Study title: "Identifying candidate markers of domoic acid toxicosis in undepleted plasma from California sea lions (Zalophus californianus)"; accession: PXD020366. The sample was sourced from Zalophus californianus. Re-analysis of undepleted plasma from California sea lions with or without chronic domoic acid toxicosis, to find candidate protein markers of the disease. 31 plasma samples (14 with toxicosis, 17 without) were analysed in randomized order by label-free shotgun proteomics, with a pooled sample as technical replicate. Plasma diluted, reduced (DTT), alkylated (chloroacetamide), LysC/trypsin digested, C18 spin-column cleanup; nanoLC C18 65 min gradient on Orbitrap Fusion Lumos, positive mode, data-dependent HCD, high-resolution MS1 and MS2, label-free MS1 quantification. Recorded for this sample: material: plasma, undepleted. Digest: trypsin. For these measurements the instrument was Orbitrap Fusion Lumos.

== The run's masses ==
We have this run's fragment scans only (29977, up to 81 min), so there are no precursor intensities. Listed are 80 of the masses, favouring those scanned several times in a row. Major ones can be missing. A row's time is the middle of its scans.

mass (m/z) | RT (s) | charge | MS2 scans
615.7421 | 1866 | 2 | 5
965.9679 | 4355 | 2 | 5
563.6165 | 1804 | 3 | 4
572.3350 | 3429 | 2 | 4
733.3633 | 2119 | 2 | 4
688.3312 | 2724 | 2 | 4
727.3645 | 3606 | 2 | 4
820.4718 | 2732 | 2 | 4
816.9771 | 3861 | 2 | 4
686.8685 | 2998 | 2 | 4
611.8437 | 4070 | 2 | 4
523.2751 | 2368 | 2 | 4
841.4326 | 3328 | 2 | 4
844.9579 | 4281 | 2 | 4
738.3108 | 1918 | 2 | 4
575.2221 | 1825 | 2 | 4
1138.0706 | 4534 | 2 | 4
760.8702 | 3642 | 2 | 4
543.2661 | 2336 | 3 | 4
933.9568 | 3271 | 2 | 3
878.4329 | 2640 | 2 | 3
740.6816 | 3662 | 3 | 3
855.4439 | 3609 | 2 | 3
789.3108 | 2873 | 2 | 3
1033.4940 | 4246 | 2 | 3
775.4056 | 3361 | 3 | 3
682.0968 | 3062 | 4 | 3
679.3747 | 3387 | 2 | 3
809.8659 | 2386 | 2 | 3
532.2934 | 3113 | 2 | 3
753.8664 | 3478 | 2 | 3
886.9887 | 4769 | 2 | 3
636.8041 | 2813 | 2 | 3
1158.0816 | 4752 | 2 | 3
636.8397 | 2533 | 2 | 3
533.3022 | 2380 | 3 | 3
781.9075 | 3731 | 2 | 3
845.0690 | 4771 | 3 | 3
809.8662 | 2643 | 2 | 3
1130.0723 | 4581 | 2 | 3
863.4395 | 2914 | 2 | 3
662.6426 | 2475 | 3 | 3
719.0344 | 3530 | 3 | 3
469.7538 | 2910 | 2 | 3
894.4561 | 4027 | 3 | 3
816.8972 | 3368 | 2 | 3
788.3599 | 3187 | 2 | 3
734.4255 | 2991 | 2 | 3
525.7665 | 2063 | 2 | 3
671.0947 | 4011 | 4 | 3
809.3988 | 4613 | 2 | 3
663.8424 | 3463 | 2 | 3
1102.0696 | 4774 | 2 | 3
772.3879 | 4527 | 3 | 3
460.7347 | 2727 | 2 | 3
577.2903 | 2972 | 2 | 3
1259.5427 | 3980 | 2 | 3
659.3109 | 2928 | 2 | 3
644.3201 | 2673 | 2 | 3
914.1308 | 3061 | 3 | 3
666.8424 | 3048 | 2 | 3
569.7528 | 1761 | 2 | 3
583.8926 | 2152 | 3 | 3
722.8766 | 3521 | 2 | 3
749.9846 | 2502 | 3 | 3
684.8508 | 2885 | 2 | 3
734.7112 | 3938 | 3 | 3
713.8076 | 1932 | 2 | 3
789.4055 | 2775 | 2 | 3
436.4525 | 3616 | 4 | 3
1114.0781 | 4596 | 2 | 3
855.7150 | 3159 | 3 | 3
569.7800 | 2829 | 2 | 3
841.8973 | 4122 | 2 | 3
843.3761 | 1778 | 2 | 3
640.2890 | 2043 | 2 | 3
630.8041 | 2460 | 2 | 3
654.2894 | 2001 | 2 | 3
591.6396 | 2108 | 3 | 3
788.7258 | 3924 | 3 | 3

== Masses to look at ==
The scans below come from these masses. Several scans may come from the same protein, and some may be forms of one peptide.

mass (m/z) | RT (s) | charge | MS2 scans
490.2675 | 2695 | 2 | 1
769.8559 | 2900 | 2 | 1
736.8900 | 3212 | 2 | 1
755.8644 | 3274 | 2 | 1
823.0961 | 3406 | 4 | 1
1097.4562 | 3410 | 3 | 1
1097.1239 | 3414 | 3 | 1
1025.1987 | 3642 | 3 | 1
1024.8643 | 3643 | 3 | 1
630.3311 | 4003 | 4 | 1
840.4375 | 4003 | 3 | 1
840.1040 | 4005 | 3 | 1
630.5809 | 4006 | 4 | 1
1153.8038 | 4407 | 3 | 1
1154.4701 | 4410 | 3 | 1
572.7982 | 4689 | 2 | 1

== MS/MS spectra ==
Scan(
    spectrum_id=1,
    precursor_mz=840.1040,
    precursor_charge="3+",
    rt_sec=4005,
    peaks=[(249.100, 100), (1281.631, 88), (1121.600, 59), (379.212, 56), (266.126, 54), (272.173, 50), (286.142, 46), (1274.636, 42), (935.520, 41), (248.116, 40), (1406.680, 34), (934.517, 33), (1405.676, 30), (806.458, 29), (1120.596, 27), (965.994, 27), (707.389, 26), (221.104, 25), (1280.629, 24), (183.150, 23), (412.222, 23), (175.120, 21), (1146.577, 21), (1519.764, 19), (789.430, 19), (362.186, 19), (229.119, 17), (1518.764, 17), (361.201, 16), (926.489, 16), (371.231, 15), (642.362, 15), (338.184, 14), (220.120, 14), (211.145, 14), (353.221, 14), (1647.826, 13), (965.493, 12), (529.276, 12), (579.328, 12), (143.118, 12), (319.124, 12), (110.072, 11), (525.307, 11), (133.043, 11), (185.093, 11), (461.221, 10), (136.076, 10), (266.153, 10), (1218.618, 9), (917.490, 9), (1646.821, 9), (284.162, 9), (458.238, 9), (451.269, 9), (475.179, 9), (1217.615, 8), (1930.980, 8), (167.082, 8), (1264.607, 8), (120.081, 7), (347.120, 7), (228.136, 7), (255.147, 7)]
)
Top candidate: QHIPIPSVQLMGAGYHFLAGEPR (prob. 0.99)
Source protein: Complement component C6 (C6, A0A6J2DYP0)
Peaks accounted for: b2-17 = 249.100, b3 = 379.212, b2 = 266.126, y2 = 272.173, y12 = 1274.636, b2-18 = 248.116, y13 13C = 1406.680, y13 = 1405.676, y18^2+ 13C = 965.994, IP-28 internal = 183.150, PSVQ internal = 412.222, y1 = 175.120, y10 = 1146.577, y14 13C = 1519.764, y7 = 789.430, b3-17 = 362.186, y14 = 1518.764, b3-18 = 361.201, y8 = 926.489, y6 = 642.362, IP internal = 211.145, y15 13C = 1647.826, y18^2+ = 965.493, y5 = 529.276, H immonium = 110.072, PSVQL internal = 525.307, PS internal = 185.093, Y immonium = 136.076, PSV-18 internal = 266.153, y11 13C = 1218.618, y15 = 1646.821, PSV internal = 284.162, y4 = 458.238, y11 = 1217.615, PS-18 internal = 167.082, F immonium = 120.081, VQ internal = 228.136, y2-17 = 255.147

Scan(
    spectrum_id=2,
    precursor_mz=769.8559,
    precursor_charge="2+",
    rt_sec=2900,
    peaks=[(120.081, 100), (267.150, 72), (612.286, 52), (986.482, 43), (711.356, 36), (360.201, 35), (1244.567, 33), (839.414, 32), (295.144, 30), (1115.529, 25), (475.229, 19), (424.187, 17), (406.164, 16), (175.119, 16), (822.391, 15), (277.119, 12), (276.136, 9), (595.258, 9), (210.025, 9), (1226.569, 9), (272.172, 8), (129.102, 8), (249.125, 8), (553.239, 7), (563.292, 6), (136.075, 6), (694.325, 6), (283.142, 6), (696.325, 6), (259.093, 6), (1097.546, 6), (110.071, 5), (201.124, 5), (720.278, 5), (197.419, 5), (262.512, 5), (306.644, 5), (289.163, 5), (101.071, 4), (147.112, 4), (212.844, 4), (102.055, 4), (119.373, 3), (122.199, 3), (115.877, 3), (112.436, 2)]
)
Top candidate: FFEEFQVHDANR (prob. 0.99)
Source protein: Pregnancy zone protein-like isoform X1 (LOC113922136, A0A6J2D000)
Peaks accounted for: F immonium = 120.081, a2 = 267.150, y5 = 612.286, y8 = 986.482, y6 = 711.356, y3 = 360.201, y10 = 1244.567, y7 = 839.414, b2 = 295.144, y9 = 1115.529, y4 = 475.229, b3 = 424.187, FEE internal = 406.164, y1 = 175.119, y7-17 = 822.391, FE internal = 277.119, FQ internal = 276.136, y5-17 = 595.258, y10-18 = 1226.569, FE-28 internal = 249.125, y6-17 = 694.325, y11^2+ = 696.325, EE internal = 259.093, H immonium = 110.071, y2 = 289.163, Q immonium = 101.071, E immonium = 102.055

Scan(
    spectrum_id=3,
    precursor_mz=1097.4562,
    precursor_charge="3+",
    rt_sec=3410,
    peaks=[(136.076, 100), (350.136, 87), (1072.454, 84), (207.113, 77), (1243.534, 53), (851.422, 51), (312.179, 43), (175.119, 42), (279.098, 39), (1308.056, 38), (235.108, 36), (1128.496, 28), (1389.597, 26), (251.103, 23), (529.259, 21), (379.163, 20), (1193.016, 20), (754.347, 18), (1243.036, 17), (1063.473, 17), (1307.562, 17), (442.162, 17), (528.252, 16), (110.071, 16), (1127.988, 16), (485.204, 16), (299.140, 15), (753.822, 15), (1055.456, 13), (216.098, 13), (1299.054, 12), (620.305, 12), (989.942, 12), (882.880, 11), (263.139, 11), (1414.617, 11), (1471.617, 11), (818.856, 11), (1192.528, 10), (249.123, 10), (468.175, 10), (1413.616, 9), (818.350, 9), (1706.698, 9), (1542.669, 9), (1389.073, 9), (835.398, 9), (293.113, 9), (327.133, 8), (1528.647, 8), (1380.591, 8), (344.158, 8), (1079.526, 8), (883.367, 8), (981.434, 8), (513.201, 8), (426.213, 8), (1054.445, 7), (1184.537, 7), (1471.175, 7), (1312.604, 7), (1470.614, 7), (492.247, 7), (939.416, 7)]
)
Top candidate: AYDYYETEEFTIEEYRDPC[Carbamidomethyl]SAESEHR picked at isotope +1 (prob. 0.99)
Source protein: Pregnancy zone protein-like isoform X1 (LOC113922136, A0A6J2D000)
Peaks accounted for: Y immonium = 136.076, b3 = 350.136, y9 = 1072.454, a2 = 207.113, y20^2+ 13C = 1243.534, y2 = 312.179, y1 = 175.119, YD internal = 279.098, b21-18^2+ = 1308.056, b2 = 235.108, y18^2+ 13C = 1128.496, YD-28 internal = 251.103, y4 13C = 529.259, y20^2+ = 1243.036, y17^2+ = 1063.473, y21^2+ = 1307.562, YDY internal = 442.162, y4 = 528.252, H immonium = 110.071, y18^2+ = 1127.988, a4 = 485.204, YY-28 internal = 299.140, y12^2+ = 753.822, y9-18 13C = 1055.456, y21-17^2+ = 1299.054, y16^2+ = 989.942, y14^2+ = 882.880, y13^2+ 13C = 818.856, y19^2+ = 1192.528, FT internal = 249.123, y13^2+ = 818.350, y22^2+ = 1389.073, YE internal = 293.113, YY internal = 327.133, y22-17^2+ = 1380.591, y16-17^2+ = 981.434, b4 = 513.201, y9-18 = 1054.445, y23^2+ = 1470.614, y15^2+ = 939.416

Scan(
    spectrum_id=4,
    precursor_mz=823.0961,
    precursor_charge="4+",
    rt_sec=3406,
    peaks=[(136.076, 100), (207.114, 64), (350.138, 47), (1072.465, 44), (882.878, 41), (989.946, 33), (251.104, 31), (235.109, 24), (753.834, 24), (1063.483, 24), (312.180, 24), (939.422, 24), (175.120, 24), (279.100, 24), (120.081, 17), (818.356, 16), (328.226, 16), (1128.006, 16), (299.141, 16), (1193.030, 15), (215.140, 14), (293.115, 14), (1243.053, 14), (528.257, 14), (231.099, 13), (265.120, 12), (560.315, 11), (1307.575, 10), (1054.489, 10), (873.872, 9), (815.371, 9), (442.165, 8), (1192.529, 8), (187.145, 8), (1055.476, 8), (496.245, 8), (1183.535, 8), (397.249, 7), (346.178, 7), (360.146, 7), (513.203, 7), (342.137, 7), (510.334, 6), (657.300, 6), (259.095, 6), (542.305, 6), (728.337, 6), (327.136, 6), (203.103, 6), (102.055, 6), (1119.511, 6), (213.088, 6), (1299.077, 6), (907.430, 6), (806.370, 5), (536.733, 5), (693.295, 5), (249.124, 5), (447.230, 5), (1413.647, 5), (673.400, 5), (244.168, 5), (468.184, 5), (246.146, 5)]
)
Top candidate: AYDYYETEEFTIEEYRDPC[Carbamidomethyl]SAESEHR (prob. 0.99)
Source protein: Pregnancy zone protein-like isoform X1 (LOC113922136, A0A6J2D000)
Peaks accounted for: Y immonium = 136.076, a2 = 207.114, b3 = 350.138, y9 = 1072.465, y14^2+ = 882.878, y16^2+ = 989.946, YD-28 internal = 251.104, b2 = 235.109, y12^2+ = 753.834, y17^2+ = 1063.483, y2 = 312.180, y15^2+ = 939.422, y1 = 175.120, YD internal = 279.100, F immonium = 120.081, y13^2+ = 818.356, y18^2+ = 1128.006, YY-28 internal = 299.141, y19^2+ 13C = 1193.030, TI internal = 215.140, YE internal = 293.115, y20^2+ = 1243.053, y4 = 528.257, ET internal = 231.099, YE-28 internal = 265.120, y21^2+ = 1307.575, y17-18^2+ = 1054.489, y14-18^2+ = 873.872, y7 = 815.371, YDY internal = 442.165, y19^2+ = 1192.529, TI-28 internal = 187.145, y19-18^2+ = 1183.535, ETE internal = 360.146, b4 = 513.203, ETE-18 internal = 342.137, y5 = 657.300, EE internal = 259.095, y6 = 728.337, YY internal = 327.136, E immonium = 102.055, y18-17^2+ = 1119.511, DP internal = 213.088, y21-17^2+ = 1299.077, y9^2+ = 536.733, FT internal = 249.124

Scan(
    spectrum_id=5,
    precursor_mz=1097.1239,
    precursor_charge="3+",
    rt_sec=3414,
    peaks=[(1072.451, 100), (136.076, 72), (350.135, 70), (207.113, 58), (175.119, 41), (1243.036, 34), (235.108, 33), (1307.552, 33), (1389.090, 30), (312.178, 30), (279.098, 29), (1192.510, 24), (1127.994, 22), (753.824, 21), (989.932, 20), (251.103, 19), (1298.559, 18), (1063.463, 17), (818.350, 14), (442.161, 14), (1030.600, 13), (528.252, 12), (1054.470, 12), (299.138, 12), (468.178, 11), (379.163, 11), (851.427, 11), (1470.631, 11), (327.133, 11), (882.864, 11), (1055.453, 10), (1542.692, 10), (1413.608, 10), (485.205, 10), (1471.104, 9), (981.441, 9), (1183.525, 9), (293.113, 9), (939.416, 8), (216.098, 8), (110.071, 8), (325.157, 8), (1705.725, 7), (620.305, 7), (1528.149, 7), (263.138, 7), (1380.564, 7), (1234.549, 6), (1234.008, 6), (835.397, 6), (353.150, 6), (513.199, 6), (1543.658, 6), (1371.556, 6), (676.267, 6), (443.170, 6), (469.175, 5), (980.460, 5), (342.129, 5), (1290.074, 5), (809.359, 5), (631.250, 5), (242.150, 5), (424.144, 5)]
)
Same neutral mass as scan 4, in a different charge state and at about the same time. The peaks in common include scan 4's y14^2+, y15^2+, y16^2+, y17^2+, y18^2+, y19^2+, y20^2+ and y21^2+.
Top candidate: AYDYYETEEFTIEEYRDPC[Carbamidomethyl]SAESEHR (prob. 0.99)
Source protein: Pregnancy zone protein-like isoform X1 (LOC113922136, A0A6J2D000)
Peaks accounted for: y9 = 1072.451, Y immonium = 136.076, b3 = 350.135, a2 = 207.113, y1 = 175.119, y20^2+ = 1243.036, b2 = 235.108, y21^2+ = 1307.552, y22^2+ = 1389.090, y2 = 312.178, YD internal = 279.098, y19^2+ = 1192.510, y18^2+ = 1127.994, y12^2+ = 753.824, y16^2+ = 989.932, YD-28 internal = 251.103, y21-18^2+ = 1298.559, y17^2+ = 1063.463, y13^2+ = 818.350, YDY internal = 442.161, y4 = 528.252, y17-18^2+ = 1054.470, YY-28 internal = 299.138, y23^2+ = 1470.631, YY internal = 327.133, y14^2+ = 882.864, a4 = 485.205, YE internal = 293.113, y15^2+ = 939.416, H immonium = 110.071, y24^2+ = 1528.149, y22-17^2+ = 1380.564, b4 = 513.199, b5 = 676.267

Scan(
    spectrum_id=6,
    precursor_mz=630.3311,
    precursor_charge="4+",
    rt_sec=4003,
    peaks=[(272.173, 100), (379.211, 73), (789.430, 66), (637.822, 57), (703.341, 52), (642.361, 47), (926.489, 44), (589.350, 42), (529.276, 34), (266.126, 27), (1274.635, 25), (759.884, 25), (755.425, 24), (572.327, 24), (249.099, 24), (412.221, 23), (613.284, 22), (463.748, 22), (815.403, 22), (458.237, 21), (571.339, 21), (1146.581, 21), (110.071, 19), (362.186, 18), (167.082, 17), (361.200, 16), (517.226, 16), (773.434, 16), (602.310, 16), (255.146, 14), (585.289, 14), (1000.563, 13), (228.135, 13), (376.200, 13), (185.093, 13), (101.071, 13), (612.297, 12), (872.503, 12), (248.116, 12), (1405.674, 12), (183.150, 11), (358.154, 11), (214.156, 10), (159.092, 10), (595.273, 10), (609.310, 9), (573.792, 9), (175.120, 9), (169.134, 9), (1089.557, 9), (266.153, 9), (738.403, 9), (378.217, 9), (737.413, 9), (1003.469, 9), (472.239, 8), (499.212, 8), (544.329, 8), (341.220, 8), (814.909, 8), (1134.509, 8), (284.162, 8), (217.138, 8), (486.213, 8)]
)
Same neutral mass as scan 1, in a different charge state and at about the same time. Shared peaks include scan 1's y4, y5, y6, y7, y8, y10, y12 and y13.
Top candidate: QHIPIPSVQLMGAGYHFLAGEPR (prob. 0.99)
Source protein: Complement component C6 (C6, A0A6J2DYP0)
Peaks accounted for: y2 = 272.173, b3 = 379.211, y7 = 789.430, y12^2+ = 637.822, y13^2+ = 703.341, y6 = 642.361, y8 = 926.489, b5 = 589.350, y5 = 529.276, b2 = 266.126, y12 = 1274.635, y14^2+ = 759.884, b7-18 = 755.425, b5-17 = 572.327, b2-17 = 249.099, PSVQ internal = 412.221, y8^2+ = 463.748, y15-17^2+ = 815.403, y4 = 458.237, b5-18 = 571.339, y10 = 1146.581, H immonium = 110.071, b3-17 = 362.186, PS-18 internal = 167.082, b3-18 = 361.200, b7 = 773.434, y2-17 = 255.146, b9 = 1000.563, VQ internal = 228.135, PS internal = 185.093, a1 = 101.071, b8 = 872.503, b2-18 = 248.116, y13 = 1405.674, GYH internal = 358.154, y11^2+ = 609.310, y10^2+ = 573.792, y1 = 175.120, y9 = 1089.557, PSV-18 internal = 266.153, b7-18^2+ = 378.217, VQL internal = 341.220, y15-18^2+ = 814.909, PSV internal = 284.162

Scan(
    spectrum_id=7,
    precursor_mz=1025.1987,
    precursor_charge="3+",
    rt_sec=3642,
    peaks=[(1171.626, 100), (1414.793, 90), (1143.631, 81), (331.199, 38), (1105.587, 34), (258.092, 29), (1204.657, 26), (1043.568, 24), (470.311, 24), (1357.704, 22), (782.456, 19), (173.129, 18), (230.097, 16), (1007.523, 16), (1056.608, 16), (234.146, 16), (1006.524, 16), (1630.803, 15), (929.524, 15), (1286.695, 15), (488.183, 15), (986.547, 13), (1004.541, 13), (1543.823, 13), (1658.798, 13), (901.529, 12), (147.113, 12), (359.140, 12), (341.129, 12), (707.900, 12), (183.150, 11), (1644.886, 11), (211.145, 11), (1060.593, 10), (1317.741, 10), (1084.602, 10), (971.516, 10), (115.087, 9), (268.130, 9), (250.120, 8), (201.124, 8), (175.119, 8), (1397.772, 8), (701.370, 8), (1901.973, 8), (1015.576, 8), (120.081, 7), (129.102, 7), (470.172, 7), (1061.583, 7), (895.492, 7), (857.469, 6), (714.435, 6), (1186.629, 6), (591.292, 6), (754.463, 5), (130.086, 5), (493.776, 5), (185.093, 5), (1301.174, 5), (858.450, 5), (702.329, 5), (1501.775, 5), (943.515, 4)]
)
Top candidate: SILRPSQFGGQPC[Carbamidomethyl]TEPLVTFRPC[Carbamidomethyl]IPSK picked at isotope +1 (prob. 0.99)
Source protein: Complement component C6 (C6, A0A6J2DYP0)
Peaks accounted for: b11 = 1171.626, y12 = 1414.793, a11 = 1143.631, y3 = 331.199, y9 = 1105.587, PC[Carbamidomethyl] internal = 258.092, y10 = 1204.657, b10 = 1043.568, b4 = 470.311, b7 = 782.456, a2 = 173.129, PC[Carbamidomethyl]-28 internal = 230.097, y2 = 234.146, a15 = 1630.803, b8 = 929.524, PC[Carbamidomethyl]TE internal = 488.183, b9 = 986.547, y8 = 1004.541, b15 = 1658.798, a8 = 901.529, y1 = 147.113, PC[Carbamidomethyl]T internal = 359.140, PC[Carbamidomethyl]T-18 internal = 341.129, y12^2+ = 707.900, PL-28 internal = 183.150, y14 = 1644.886, PL internal = 211.145, y11 = 1317.741, b2 = 201.124, y12-17 = 1397.772, y6 = 701.370, y16 = 1901.973, a10 = 1015.576, F immonium = 120.081, y1-18 = 129.102, y7 = 857.469, PLVTFR internal = 714.435, a7 = 754.463, y1-17 = 130.086, b9^2+ = 493.776, PS internal = 185.093

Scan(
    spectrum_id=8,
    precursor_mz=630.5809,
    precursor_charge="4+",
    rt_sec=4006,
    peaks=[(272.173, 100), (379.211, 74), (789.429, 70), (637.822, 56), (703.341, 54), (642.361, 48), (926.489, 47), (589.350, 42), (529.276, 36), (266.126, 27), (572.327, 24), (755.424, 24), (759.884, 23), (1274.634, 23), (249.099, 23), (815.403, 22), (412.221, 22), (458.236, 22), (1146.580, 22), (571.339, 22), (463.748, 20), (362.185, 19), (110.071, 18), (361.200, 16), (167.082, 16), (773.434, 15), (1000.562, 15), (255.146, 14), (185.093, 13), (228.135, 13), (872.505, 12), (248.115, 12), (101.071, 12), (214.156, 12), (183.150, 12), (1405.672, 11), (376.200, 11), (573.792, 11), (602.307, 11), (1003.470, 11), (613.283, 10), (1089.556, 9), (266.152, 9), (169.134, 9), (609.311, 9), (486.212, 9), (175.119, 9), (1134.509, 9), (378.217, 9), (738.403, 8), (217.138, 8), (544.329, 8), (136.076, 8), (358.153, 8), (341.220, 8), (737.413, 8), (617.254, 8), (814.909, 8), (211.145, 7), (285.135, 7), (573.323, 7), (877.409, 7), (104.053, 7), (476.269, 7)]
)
Top candidate: QHIPIPSVQLMGAGYHFLAGEPR picked at isotope +1 (prob. 0.99)
Source protein: Complement component C6 (C6, A0A6J2DYP0)
Peaks accounted for: y2 = 272.173, b3 = 379.211, y7 = 789.429, y12^2+ = 637.822, y13^2+ = 703.341, y6 = 642.361, y8 = 926.489, b5 = 589.350, y5 = 529.276, b2 = 266.126, b5-17 = 572.327, b7-18 = 755.424, y14^2+ = 759.884, y12 = 1274.634, b2-17 = 249.099, y15-17^2+ = 815.403, PSVQ internal = 412.221, y4 = 458.236, y10 = 1146.580, b5-18 = 571.339, y8^2+ = 463.748, b3-17 = 362.185, H immonium = 110.071, b3-18 = 361.200, PS-18 internal = 167.082, b7 = 773.434, b9 = 1000.562, y2-17 = 255.146, PS internal = 185.093, VQ internal = 228.135, b8 = 872.505, b2-18 = 248.115, a1 = 101.071, IP-28 internal = 183.150, y13 = 1405.672, y10^2+ = 573.792, y9 = 1089.556, y11^2+ = 609.311, y1 = 175.119, b7-18^2+ = 378.217, Y immonium = 136.076, GYH internal = 358.153, VQL internal = 341.220, y15-18^2+ = 814.909, IP internal = 211.145, HF internal = 285.135, M immonium = 104.053, b4 = 476.269

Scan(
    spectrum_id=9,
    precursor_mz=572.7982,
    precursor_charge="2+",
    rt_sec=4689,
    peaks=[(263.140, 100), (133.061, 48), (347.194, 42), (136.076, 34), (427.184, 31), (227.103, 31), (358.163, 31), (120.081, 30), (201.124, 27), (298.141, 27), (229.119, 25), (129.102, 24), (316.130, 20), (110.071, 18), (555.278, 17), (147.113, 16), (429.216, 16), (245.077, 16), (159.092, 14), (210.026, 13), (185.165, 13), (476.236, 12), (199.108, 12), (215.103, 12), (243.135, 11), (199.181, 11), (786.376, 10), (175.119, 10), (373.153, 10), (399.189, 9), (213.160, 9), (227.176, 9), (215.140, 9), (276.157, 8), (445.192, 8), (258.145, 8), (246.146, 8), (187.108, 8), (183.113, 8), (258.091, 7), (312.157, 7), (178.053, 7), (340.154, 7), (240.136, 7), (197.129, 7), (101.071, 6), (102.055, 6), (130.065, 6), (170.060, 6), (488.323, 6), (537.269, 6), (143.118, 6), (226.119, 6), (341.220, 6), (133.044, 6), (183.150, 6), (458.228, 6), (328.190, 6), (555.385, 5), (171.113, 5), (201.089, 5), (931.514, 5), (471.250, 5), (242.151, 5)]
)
Top candidate: no reliable match

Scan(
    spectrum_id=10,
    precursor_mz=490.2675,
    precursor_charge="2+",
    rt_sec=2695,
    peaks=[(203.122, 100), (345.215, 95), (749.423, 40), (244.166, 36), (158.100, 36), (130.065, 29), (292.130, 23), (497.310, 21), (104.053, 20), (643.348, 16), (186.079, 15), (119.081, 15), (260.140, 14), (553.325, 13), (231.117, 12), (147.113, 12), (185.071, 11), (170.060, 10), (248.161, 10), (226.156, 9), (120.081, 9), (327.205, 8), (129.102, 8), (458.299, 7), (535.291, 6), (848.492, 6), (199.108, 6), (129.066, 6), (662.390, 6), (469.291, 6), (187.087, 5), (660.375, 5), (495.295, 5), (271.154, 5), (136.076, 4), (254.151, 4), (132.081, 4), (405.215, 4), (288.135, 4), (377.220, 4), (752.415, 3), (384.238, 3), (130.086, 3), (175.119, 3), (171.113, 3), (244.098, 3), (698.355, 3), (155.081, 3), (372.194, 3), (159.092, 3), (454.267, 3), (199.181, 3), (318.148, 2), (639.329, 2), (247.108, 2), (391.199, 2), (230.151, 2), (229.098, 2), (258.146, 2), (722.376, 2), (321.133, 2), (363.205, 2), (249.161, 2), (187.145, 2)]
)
Top candidate: MVSGFIPTK (prob. 0.99)
Source protein: Pregnancy zone protein-like isoform X1 (LOC113922136, A0A6J2D000)
Peaks accounted for: a2 = 203.122, y3 = 345.215, y7 = 749.423, SGF internal = 292.130, M immonium = 104.053, b2 = 231.117, y1 = 147.113, y2 = 248.161, F immonium = 120.081, y3-18 = 327.205, y1-18 = 129.102, y4 = 458.299, y8 = 848.492, PT internal = 199.108, y6 = 662.390, SGFI internal = 405.215, y1-17 = 130.086, PT-28 internal = 171.113, b3 = 318.148, VSGF internal = 391.199, y2-18 = 230.151

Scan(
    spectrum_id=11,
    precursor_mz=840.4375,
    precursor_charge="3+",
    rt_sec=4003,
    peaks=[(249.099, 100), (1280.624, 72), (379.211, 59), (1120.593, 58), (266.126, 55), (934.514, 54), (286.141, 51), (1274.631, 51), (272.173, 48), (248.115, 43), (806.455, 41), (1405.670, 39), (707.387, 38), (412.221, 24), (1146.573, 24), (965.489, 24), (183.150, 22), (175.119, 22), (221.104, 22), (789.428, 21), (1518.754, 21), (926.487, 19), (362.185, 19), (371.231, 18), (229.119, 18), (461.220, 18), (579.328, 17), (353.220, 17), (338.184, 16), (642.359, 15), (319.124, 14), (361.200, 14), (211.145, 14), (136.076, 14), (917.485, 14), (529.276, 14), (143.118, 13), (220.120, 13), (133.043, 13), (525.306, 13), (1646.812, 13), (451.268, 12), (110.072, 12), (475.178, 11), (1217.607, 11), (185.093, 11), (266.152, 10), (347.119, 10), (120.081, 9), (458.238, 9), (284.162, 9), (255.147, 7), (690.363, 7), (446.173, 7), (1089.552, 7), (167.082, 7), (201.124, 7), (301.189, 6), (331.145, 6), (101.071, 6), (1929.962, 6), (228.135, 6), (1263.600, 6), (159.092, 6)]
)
Top candidate: QHIPIPSVQLMGAGYHFLAGEPR picked at isotope +1 (prob. 0.99)
Source protein: Complement component C6 (C6, A0A6J2DYP0)
Peaks accounted for: b2-17 = 249.099, b3 = 379.211, b2 = 266.126, y12 = 1274.631, y2 = 272.173, b2-18 = 248.115, y13 = 1405.670, PSVQ internal = 412.221, y10 = 1146.573, y18^2+ = 965.489, IP-28 internal = 183.150, y1 = 175.119, y7 = 789.428, y14 = 1518.754, y8 = 926.487, b3-17 = 362.185, y6 = 642.359, b3-18 = 361.200, IP internal = 211.145, Y immonium = 136.076, y5 = 529.276, PSVQL internal = 525.306, y15 = 1646.812, H immonium = 110.072, y11 = 1217.607, PS internal = 185.093, PSV-18 internal = 266.152, F immonium = 120.081, y4 = 458.238, PSV internal = 284.162, y2-17 = 255.147, y9 = 1089.552, PS-18 internal = 167.082, a1 = 101.071, y18 = 1929.962, VQ internal = 228.135

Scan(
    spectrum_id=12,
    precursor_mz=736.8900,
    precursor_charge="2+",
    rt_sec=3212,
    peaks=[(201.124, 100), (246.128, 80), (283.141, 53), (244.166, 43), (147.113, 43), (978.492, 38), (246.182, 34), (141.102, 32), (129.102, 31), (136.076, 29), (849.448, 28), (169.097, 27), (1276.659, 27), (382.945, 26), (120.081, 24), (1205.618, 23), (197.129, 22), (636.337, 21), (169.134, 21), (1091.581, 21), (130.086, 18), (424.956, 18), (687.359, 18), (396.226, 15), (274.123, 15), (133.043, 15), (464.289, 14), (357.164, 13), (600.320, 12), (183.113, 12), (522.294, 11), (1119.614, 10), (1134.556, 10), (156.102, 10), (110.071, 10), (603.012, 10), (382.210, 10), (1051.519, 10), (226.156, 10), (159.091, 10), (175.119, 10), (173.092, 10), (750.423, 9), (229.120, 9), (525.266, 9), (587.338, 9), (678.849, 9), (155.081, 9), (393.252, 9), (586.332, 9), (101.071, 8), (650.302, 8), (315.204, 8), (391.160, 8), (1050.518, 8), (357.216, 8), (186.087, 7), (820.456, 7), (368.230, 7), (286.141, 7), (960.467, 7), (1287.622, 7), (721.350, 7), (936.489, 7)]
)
Top candidate: VPANLENVNFEVK (prob. 0.99)
Source protein: Complement component C6 (C6, A0A6J2DYP0)
Peaks accounted for: PAN internal = 283.141, y1 = 147.113, y8 = 978.492, y2 = 246.182, y1-18 = 129.102, y7 = 849.448, y11 = 1276.659, F immonium = 120.081, y10 = 1205.618, b2 = 197.129, y5 = 636.337, a2 = 169.134, y9 = 1091.581, y1-17 = 130.086, y12^2+ = 687.359, PANL internal = 396.226, y4 = 522.294, b4 = 382.210, PANLE internal = 525.266, y12-17^2+ = 678.849, NFE internal = 391.160, y3-18 = 357.216, b7-17 = 721.350
Probably mixed in: C[Carbamidomethyl]LM[Oxidation]DDAGEVAFVK/2 at m/z 735.83, with b2 = 274.123, y3 = 393.252, y4 = 464.289, y8 = 820.456, y10 = 1050.518

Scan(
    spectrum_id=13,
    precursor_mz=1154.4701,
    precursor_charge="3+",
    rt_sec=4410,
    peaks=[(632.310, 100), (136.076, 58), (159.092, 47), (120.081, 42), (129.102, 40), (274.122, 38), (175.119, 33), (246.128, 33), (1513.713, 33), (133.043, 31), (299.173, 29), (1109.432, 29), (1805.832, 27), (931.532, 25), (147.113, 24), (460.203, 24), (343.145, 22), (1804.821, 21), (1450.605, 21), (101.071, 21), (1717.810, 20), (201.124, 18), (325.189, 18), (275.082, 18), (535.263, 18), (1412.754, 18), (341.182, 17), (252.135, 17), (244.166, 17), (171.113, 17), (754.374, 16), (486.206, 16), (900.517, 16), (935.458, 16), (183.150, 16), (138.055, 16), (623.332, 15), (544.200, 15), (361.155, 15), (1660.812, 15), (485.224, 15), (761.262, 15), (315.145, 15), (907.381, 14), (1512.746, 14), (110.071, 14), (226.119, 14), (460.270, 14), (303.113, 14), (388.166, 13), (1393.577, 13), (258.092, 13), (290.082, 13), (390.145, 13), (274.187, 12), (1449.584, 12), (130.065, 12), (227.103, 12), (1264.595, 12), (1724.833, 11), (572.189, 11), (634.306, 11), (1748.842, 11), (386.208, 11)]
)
Top candidate: EC[Carbamidomethyl]NWQSC[Carbamidomethyl]PINC[Carbamidomethyl]LLGDYGPWSDC[Carbamidomethyl]DPC[Carbamidomethyl]VEK picked at isotope +2 (prob. 0.90)
Source protein: Complement component C6 (C6, A0A6J2DYP0)
Peaks accounted for: y5 = 632.310, Y immonium = 136.076, W immonium = 159.092, y1-18 = 129.102, C(cam) immonium = 133.043, y9 = 1109.432, y1 = 147.113, Q immonium = 101.071, PIN internal = 325.189, y4 = 535.263, PC[Carbamidomethyl]VE internal = 486.206, PWSDC[Carbamidomethyl]D internal = 761.262, y7 = 907.381, INC[Carbamidomethyl] internal = 388.166, b2 = 290.082, y12 = 1449.584, b4-18 = 572.189

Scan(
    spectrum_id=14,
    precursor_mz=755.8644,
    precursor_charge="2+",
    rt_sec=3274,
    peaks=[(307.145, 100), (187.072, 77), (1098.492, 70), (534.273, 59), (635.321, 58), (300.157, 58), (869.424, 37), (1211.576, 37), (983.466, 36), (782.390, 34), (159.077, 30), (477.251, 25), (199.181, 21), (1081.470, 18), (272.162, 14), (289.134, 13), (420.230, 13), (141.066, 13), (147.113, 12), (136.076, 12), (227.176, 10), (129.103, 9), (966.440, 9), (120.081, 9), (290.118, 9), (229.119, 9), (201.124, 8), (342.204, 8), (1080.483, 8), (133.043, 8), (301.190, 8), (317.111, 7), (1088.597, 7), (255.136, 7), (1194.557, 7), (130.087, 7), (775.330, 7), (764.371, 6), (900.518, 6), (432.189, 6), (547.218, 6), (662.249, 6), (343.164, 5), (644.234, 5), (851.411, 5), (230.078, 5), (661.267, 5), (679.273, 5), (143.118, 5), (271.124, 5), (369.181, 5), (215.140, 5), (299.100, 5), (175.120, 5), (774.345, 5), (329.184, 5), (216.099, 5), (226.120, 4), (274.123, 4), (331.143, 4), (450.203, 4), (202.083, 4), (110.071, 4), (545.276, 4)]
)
Top candidate: GEILDNSFTGGIC[Carbamidomethyl]K (prob. 0.99)
Source protein: Complement component C6 (C6, A0A6J2DYP0)
Peaks accounted for: y2 = 307.145, b2 = 187.072, y10 = 1098.492, y5 = 534.273, y6 = 635.321, b3 = 300.157, y8 = 869.424, y11 = 1211.576, y9 = 983.466, y7 = 782.390, a2 = 159.077, y4 = 477.251, IL-28 internal = 199.181, y10-17 = 1081.470, a3 = 272.162, y2-18 = 289.134, y3 = 420.230, y1 = 147.113, IL internal = 227.176, y1-18 = 129.103, y9-17 = 966.440, F immonium = 120.081, y2-17 = 290.118, LD internal = 229.119, LD-28 internal = 201.124, ILD internal = 342.204, y10-18 = 1080.483, C(cam) immonium = 133.043, DNS internal = 317.111, y11-17 = 1194.557, y1-17 = 130.087, LDN internal = 343.164, y8-18 = 851.411, DN internal = 230.078, DNS-18 internal = 299.100, TGGI internal = 329.184, TGG internal = 216.099, IC[Carbamidomethyl] internal = 274.123, GIC[Carbamidomethyl] internal = 331.143, NSFT internal = 450.203, NS internal = 202.083

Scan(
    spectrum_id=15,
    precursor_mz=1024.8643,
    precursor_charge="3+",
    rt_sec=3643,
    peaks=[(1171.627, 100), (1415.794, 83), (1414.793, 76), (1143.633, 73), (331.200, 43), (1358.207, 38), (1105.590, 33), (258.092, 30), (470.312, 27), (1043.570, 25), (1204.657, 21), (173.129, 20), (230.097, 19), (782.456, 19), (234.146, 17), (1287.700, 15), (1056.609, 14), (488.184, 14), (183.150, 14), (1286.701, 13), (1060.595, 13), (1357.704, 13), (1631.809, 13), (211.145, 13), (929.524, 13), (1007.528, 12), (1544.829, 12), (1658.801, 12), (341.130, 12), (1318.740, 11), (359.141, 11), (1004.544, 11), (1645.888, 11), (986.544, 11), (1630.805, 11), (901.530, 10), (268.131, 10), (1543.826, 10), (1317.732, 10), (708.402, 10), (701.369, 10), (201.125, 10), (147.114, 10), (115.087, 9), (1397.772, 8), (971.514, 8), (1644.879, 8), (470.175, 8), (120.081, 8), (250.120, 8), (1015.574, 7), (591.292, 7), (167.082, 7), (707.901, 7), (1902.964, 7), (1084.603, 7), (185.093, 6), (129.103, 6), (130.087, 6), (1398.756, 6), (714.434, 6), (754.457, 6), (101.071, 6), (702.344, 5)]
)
Top candidate: SILRPSQFGGQPC[Carbamidomethyl]TEPLVTFRPC[Carbamidomethyl]IPSK (prob. 0.99)
Source protein: Complement component C6 (C6, A0A6J2DYP0)
Peaks accounted for: b11 = 1171.627, y12 13C = 1415.794, y12 = 1414.793, a11 = 1143.633, y3 = 331.200, y9 = 1105.590, PC[Carbamidomethyl] internal = 258.092, b4 = 470.312, b10 = 1043.570, y10 = 1204.657, a2 = 173.129, PC[Carbamidomethyl]-28 internal = 230.097, b7 = 782.456, y2 = 234.146, PC[Carbamidomethyl]TE internal = 488.184, PL-28 internal = 183.150, a15 13C = 1631.809, PL internal = 211.145, b8 = 929.524, y13 13C = 1544.829, b15 = 1658.801, PC[Carbamidomethyl]T-18 internal = 341.130, y11 13C = 1318.740, PC[Carbamidomethyl]T internal = 359.141, y8 = 1004.544, y14 13C = 1645.888, b9 = 986.544, a15 = 1630.805, a8 = 901.530, y13 = 1543.826, y11 = 1317.732, y12^2+ 13C = 708.402, y6 = 701.369, b2 = 201.125, y1 = 147.114, y12-17 = 1397.772, y14 = 1644.879, F immonium = 120.081, a10 = 1015.574, PS-18 internal = 167.082, y12^2+ = 707.901, PS internal = 185.093, y1-18 = 129.103, y1-17 = 130.087, PLVTFR internal = 714.434, a7 = 754.457, Q immonium = 101.071

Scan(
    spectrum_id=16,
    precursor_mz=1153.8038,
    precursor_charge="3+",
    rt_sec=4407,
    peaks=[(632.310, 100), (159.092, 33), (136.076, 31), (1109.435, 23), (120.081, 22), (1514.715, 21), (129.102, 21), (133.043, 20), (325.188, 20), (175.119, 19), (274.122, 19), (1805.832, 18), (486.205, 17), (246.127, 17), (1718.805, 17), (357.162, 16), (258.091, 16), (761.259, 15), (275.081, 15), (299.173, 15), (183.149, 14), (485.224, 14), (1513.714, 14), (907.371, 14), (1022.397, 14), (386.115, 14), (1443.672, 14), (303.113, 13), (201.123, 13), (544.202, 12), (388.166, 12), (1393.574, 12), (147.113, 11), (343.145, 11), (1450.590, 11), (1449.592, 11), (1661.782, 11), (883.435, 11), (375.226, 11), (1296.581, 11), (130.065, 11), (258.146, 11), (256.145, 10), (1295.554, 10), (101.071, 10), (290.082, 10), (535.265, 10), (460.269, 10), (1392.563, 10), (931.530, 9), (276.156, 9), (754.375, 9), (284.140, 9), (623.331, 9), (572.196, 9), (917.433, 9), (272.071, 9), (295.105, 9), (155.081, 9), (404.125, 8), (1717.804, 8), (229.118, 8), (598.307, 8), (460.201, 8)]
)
Top candidate: EC[Carbamidomethyl]NWQSC[Carbamidomethyl]PINC[Carbamidomethyl]LLGDYGPWSDC[Carbamidomethyl]DPC[Carbamidomethyl]VEK (prob. 0.90)
Source protein: Complement component C6 (C6, A0A6J2DYP0)
Peaks accounted for: y5 = 632.310, W immonium = 159.092, Y immonium = 136.076, y9 = 1109.435, y1-18 = 129.102, C(cam) immonium = 133.043, PIN internal = 325.188, PC[Carbamidomethyl]VE internal = 486.205, PC[Carbamidomethyl]V internal = 357.162, PWSDC[Carbamidomethyl]D internal = 761.259, C[Carbamidomethyl]PIN internal = 485.224, y7 = 907.371, y8 = 1022.397, b3-18 = 386.115, INC[Carbamidomethyl] internal = 388.166, y11 13C = 1393.574, y1 = 147.113, y12 13C = 1450.590, y12 = 1449.592, y3 = 375.226, y2-18 = 258.146, Q immonium = 101.071, b2 = 290.082, y11 = 1392.563, y2 = 276.156, b4-18 = 572.196, b2-18 = 272.071, b3 = 404.125, PINC[Carbamidomethyl]L internal = 598.307

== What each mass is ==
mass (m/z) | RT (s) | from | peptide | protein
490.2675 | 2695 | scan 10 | MVSGFIPTK | Pregnancy zone protein-like isoform X1 (A0A6J2D000)
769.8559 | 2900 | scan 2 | FFEEFQVHDANR | Pregnancy zone protein-like isoform X1 (A0A6J2D000)
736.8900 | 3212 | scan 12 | VPANLENVNFEVK | Complement component C6 (A0A6J2DYP0)
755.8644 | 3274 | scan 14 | GEILDNSFTGGIC[Carbamidomethyl]K | Complement component C6 (A0A6J2DYP0)
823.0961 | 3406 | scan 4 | AYDYYETEEFTIEEYRDPC[Carbamidomethyl]SAESEHR | Pregnancy zone protein-like isoform X1 (A0A6J2D000)
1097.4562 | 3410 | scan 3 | AYDYYETEEFTIEEYRDPC[Carbamidomethyl]SAESEHR picked at isotope +1 | Pregnancy zone protein-like isoform X1 (A0A6J2D000)
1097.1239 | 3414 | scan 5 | AYDYYETEEFTIEEYRDPC[Carbamidomethyl]SAESEHR | Pregnancy zone protein-like isoform X1 (A0A6J2D000)
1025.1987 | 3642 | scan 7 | SILRPSQFGGQPC[Carbamidomethyl]TEPLVTFRPC[Carbamidomethyl]IPSK picked at isotope +1 | Complement component C6 (A0A6J2DYP0)
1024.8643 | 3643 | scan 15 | SILRPSQFGGQPC[Carbamidomethyl]TEPLVTFRPC[Carbamidomethyl]IPSK | Complement component C6 (A0A6J2DYP0)
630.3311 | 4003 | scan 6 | QHIPIPSVQLMGAGYHFLAGEPR | Complement component C6 (A0A6J2DYP0)
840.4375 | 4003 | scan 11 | QHIPIPSVQLMGAGYHFLAGEPR picked at isotope +1 | Complement component C6 (A0A6J2DYP0)
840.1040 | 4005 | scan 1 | QHIPIPSVQLMGAGYHFLAGEPR | Complement component C6 (A0A6J2DYP0)
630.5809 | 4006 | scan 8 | QHIPIPSVQLMGAGYHFLAGEPR picked at isotope +1 | Complement component C6 (A0A6J2DYP0)
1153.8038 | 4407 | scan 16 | EC[Carbamidomethyl]NWQSC[Carbamidomethyl]PINC[Carbamidomethyl]LLGDYGPWSDC[Carbamidomethyl]DPC[Carbamidomethyl]VEK | Complement component C6 (A0A6J2DYP0)
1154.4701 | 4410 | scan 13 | EC[Carbamidomethyl]NWQSC[Carbamidomethyl]PINC[Carbamidomethyl]LLGDYGPWSDC[Carbamidomethyl]DPC[Carbamidomethyl]VEK picked at isotope +2 | Complement component C6 (A0A6J2DYP0)
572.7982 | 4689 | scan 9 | unknown | -

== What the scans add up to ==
- Scans 1, 6, 7, 8, 11, 12, 13, 14, 15 and 16: 5 peptides of Complement component C6 (C6, A0A6J2DYP0). These scans cover residues 88-115, 121-147, 201-237 and 250-262 of its 950 residues.
- Scans 2, 3, 4, 5 and 10: 3 peptides of Pregnancy zone protein-like isoform X1 (LOC113922136, A0A6J2D000). These scans cover residues 1287-1298, 1387-1395 and 1451-1476 of its 1478 residues.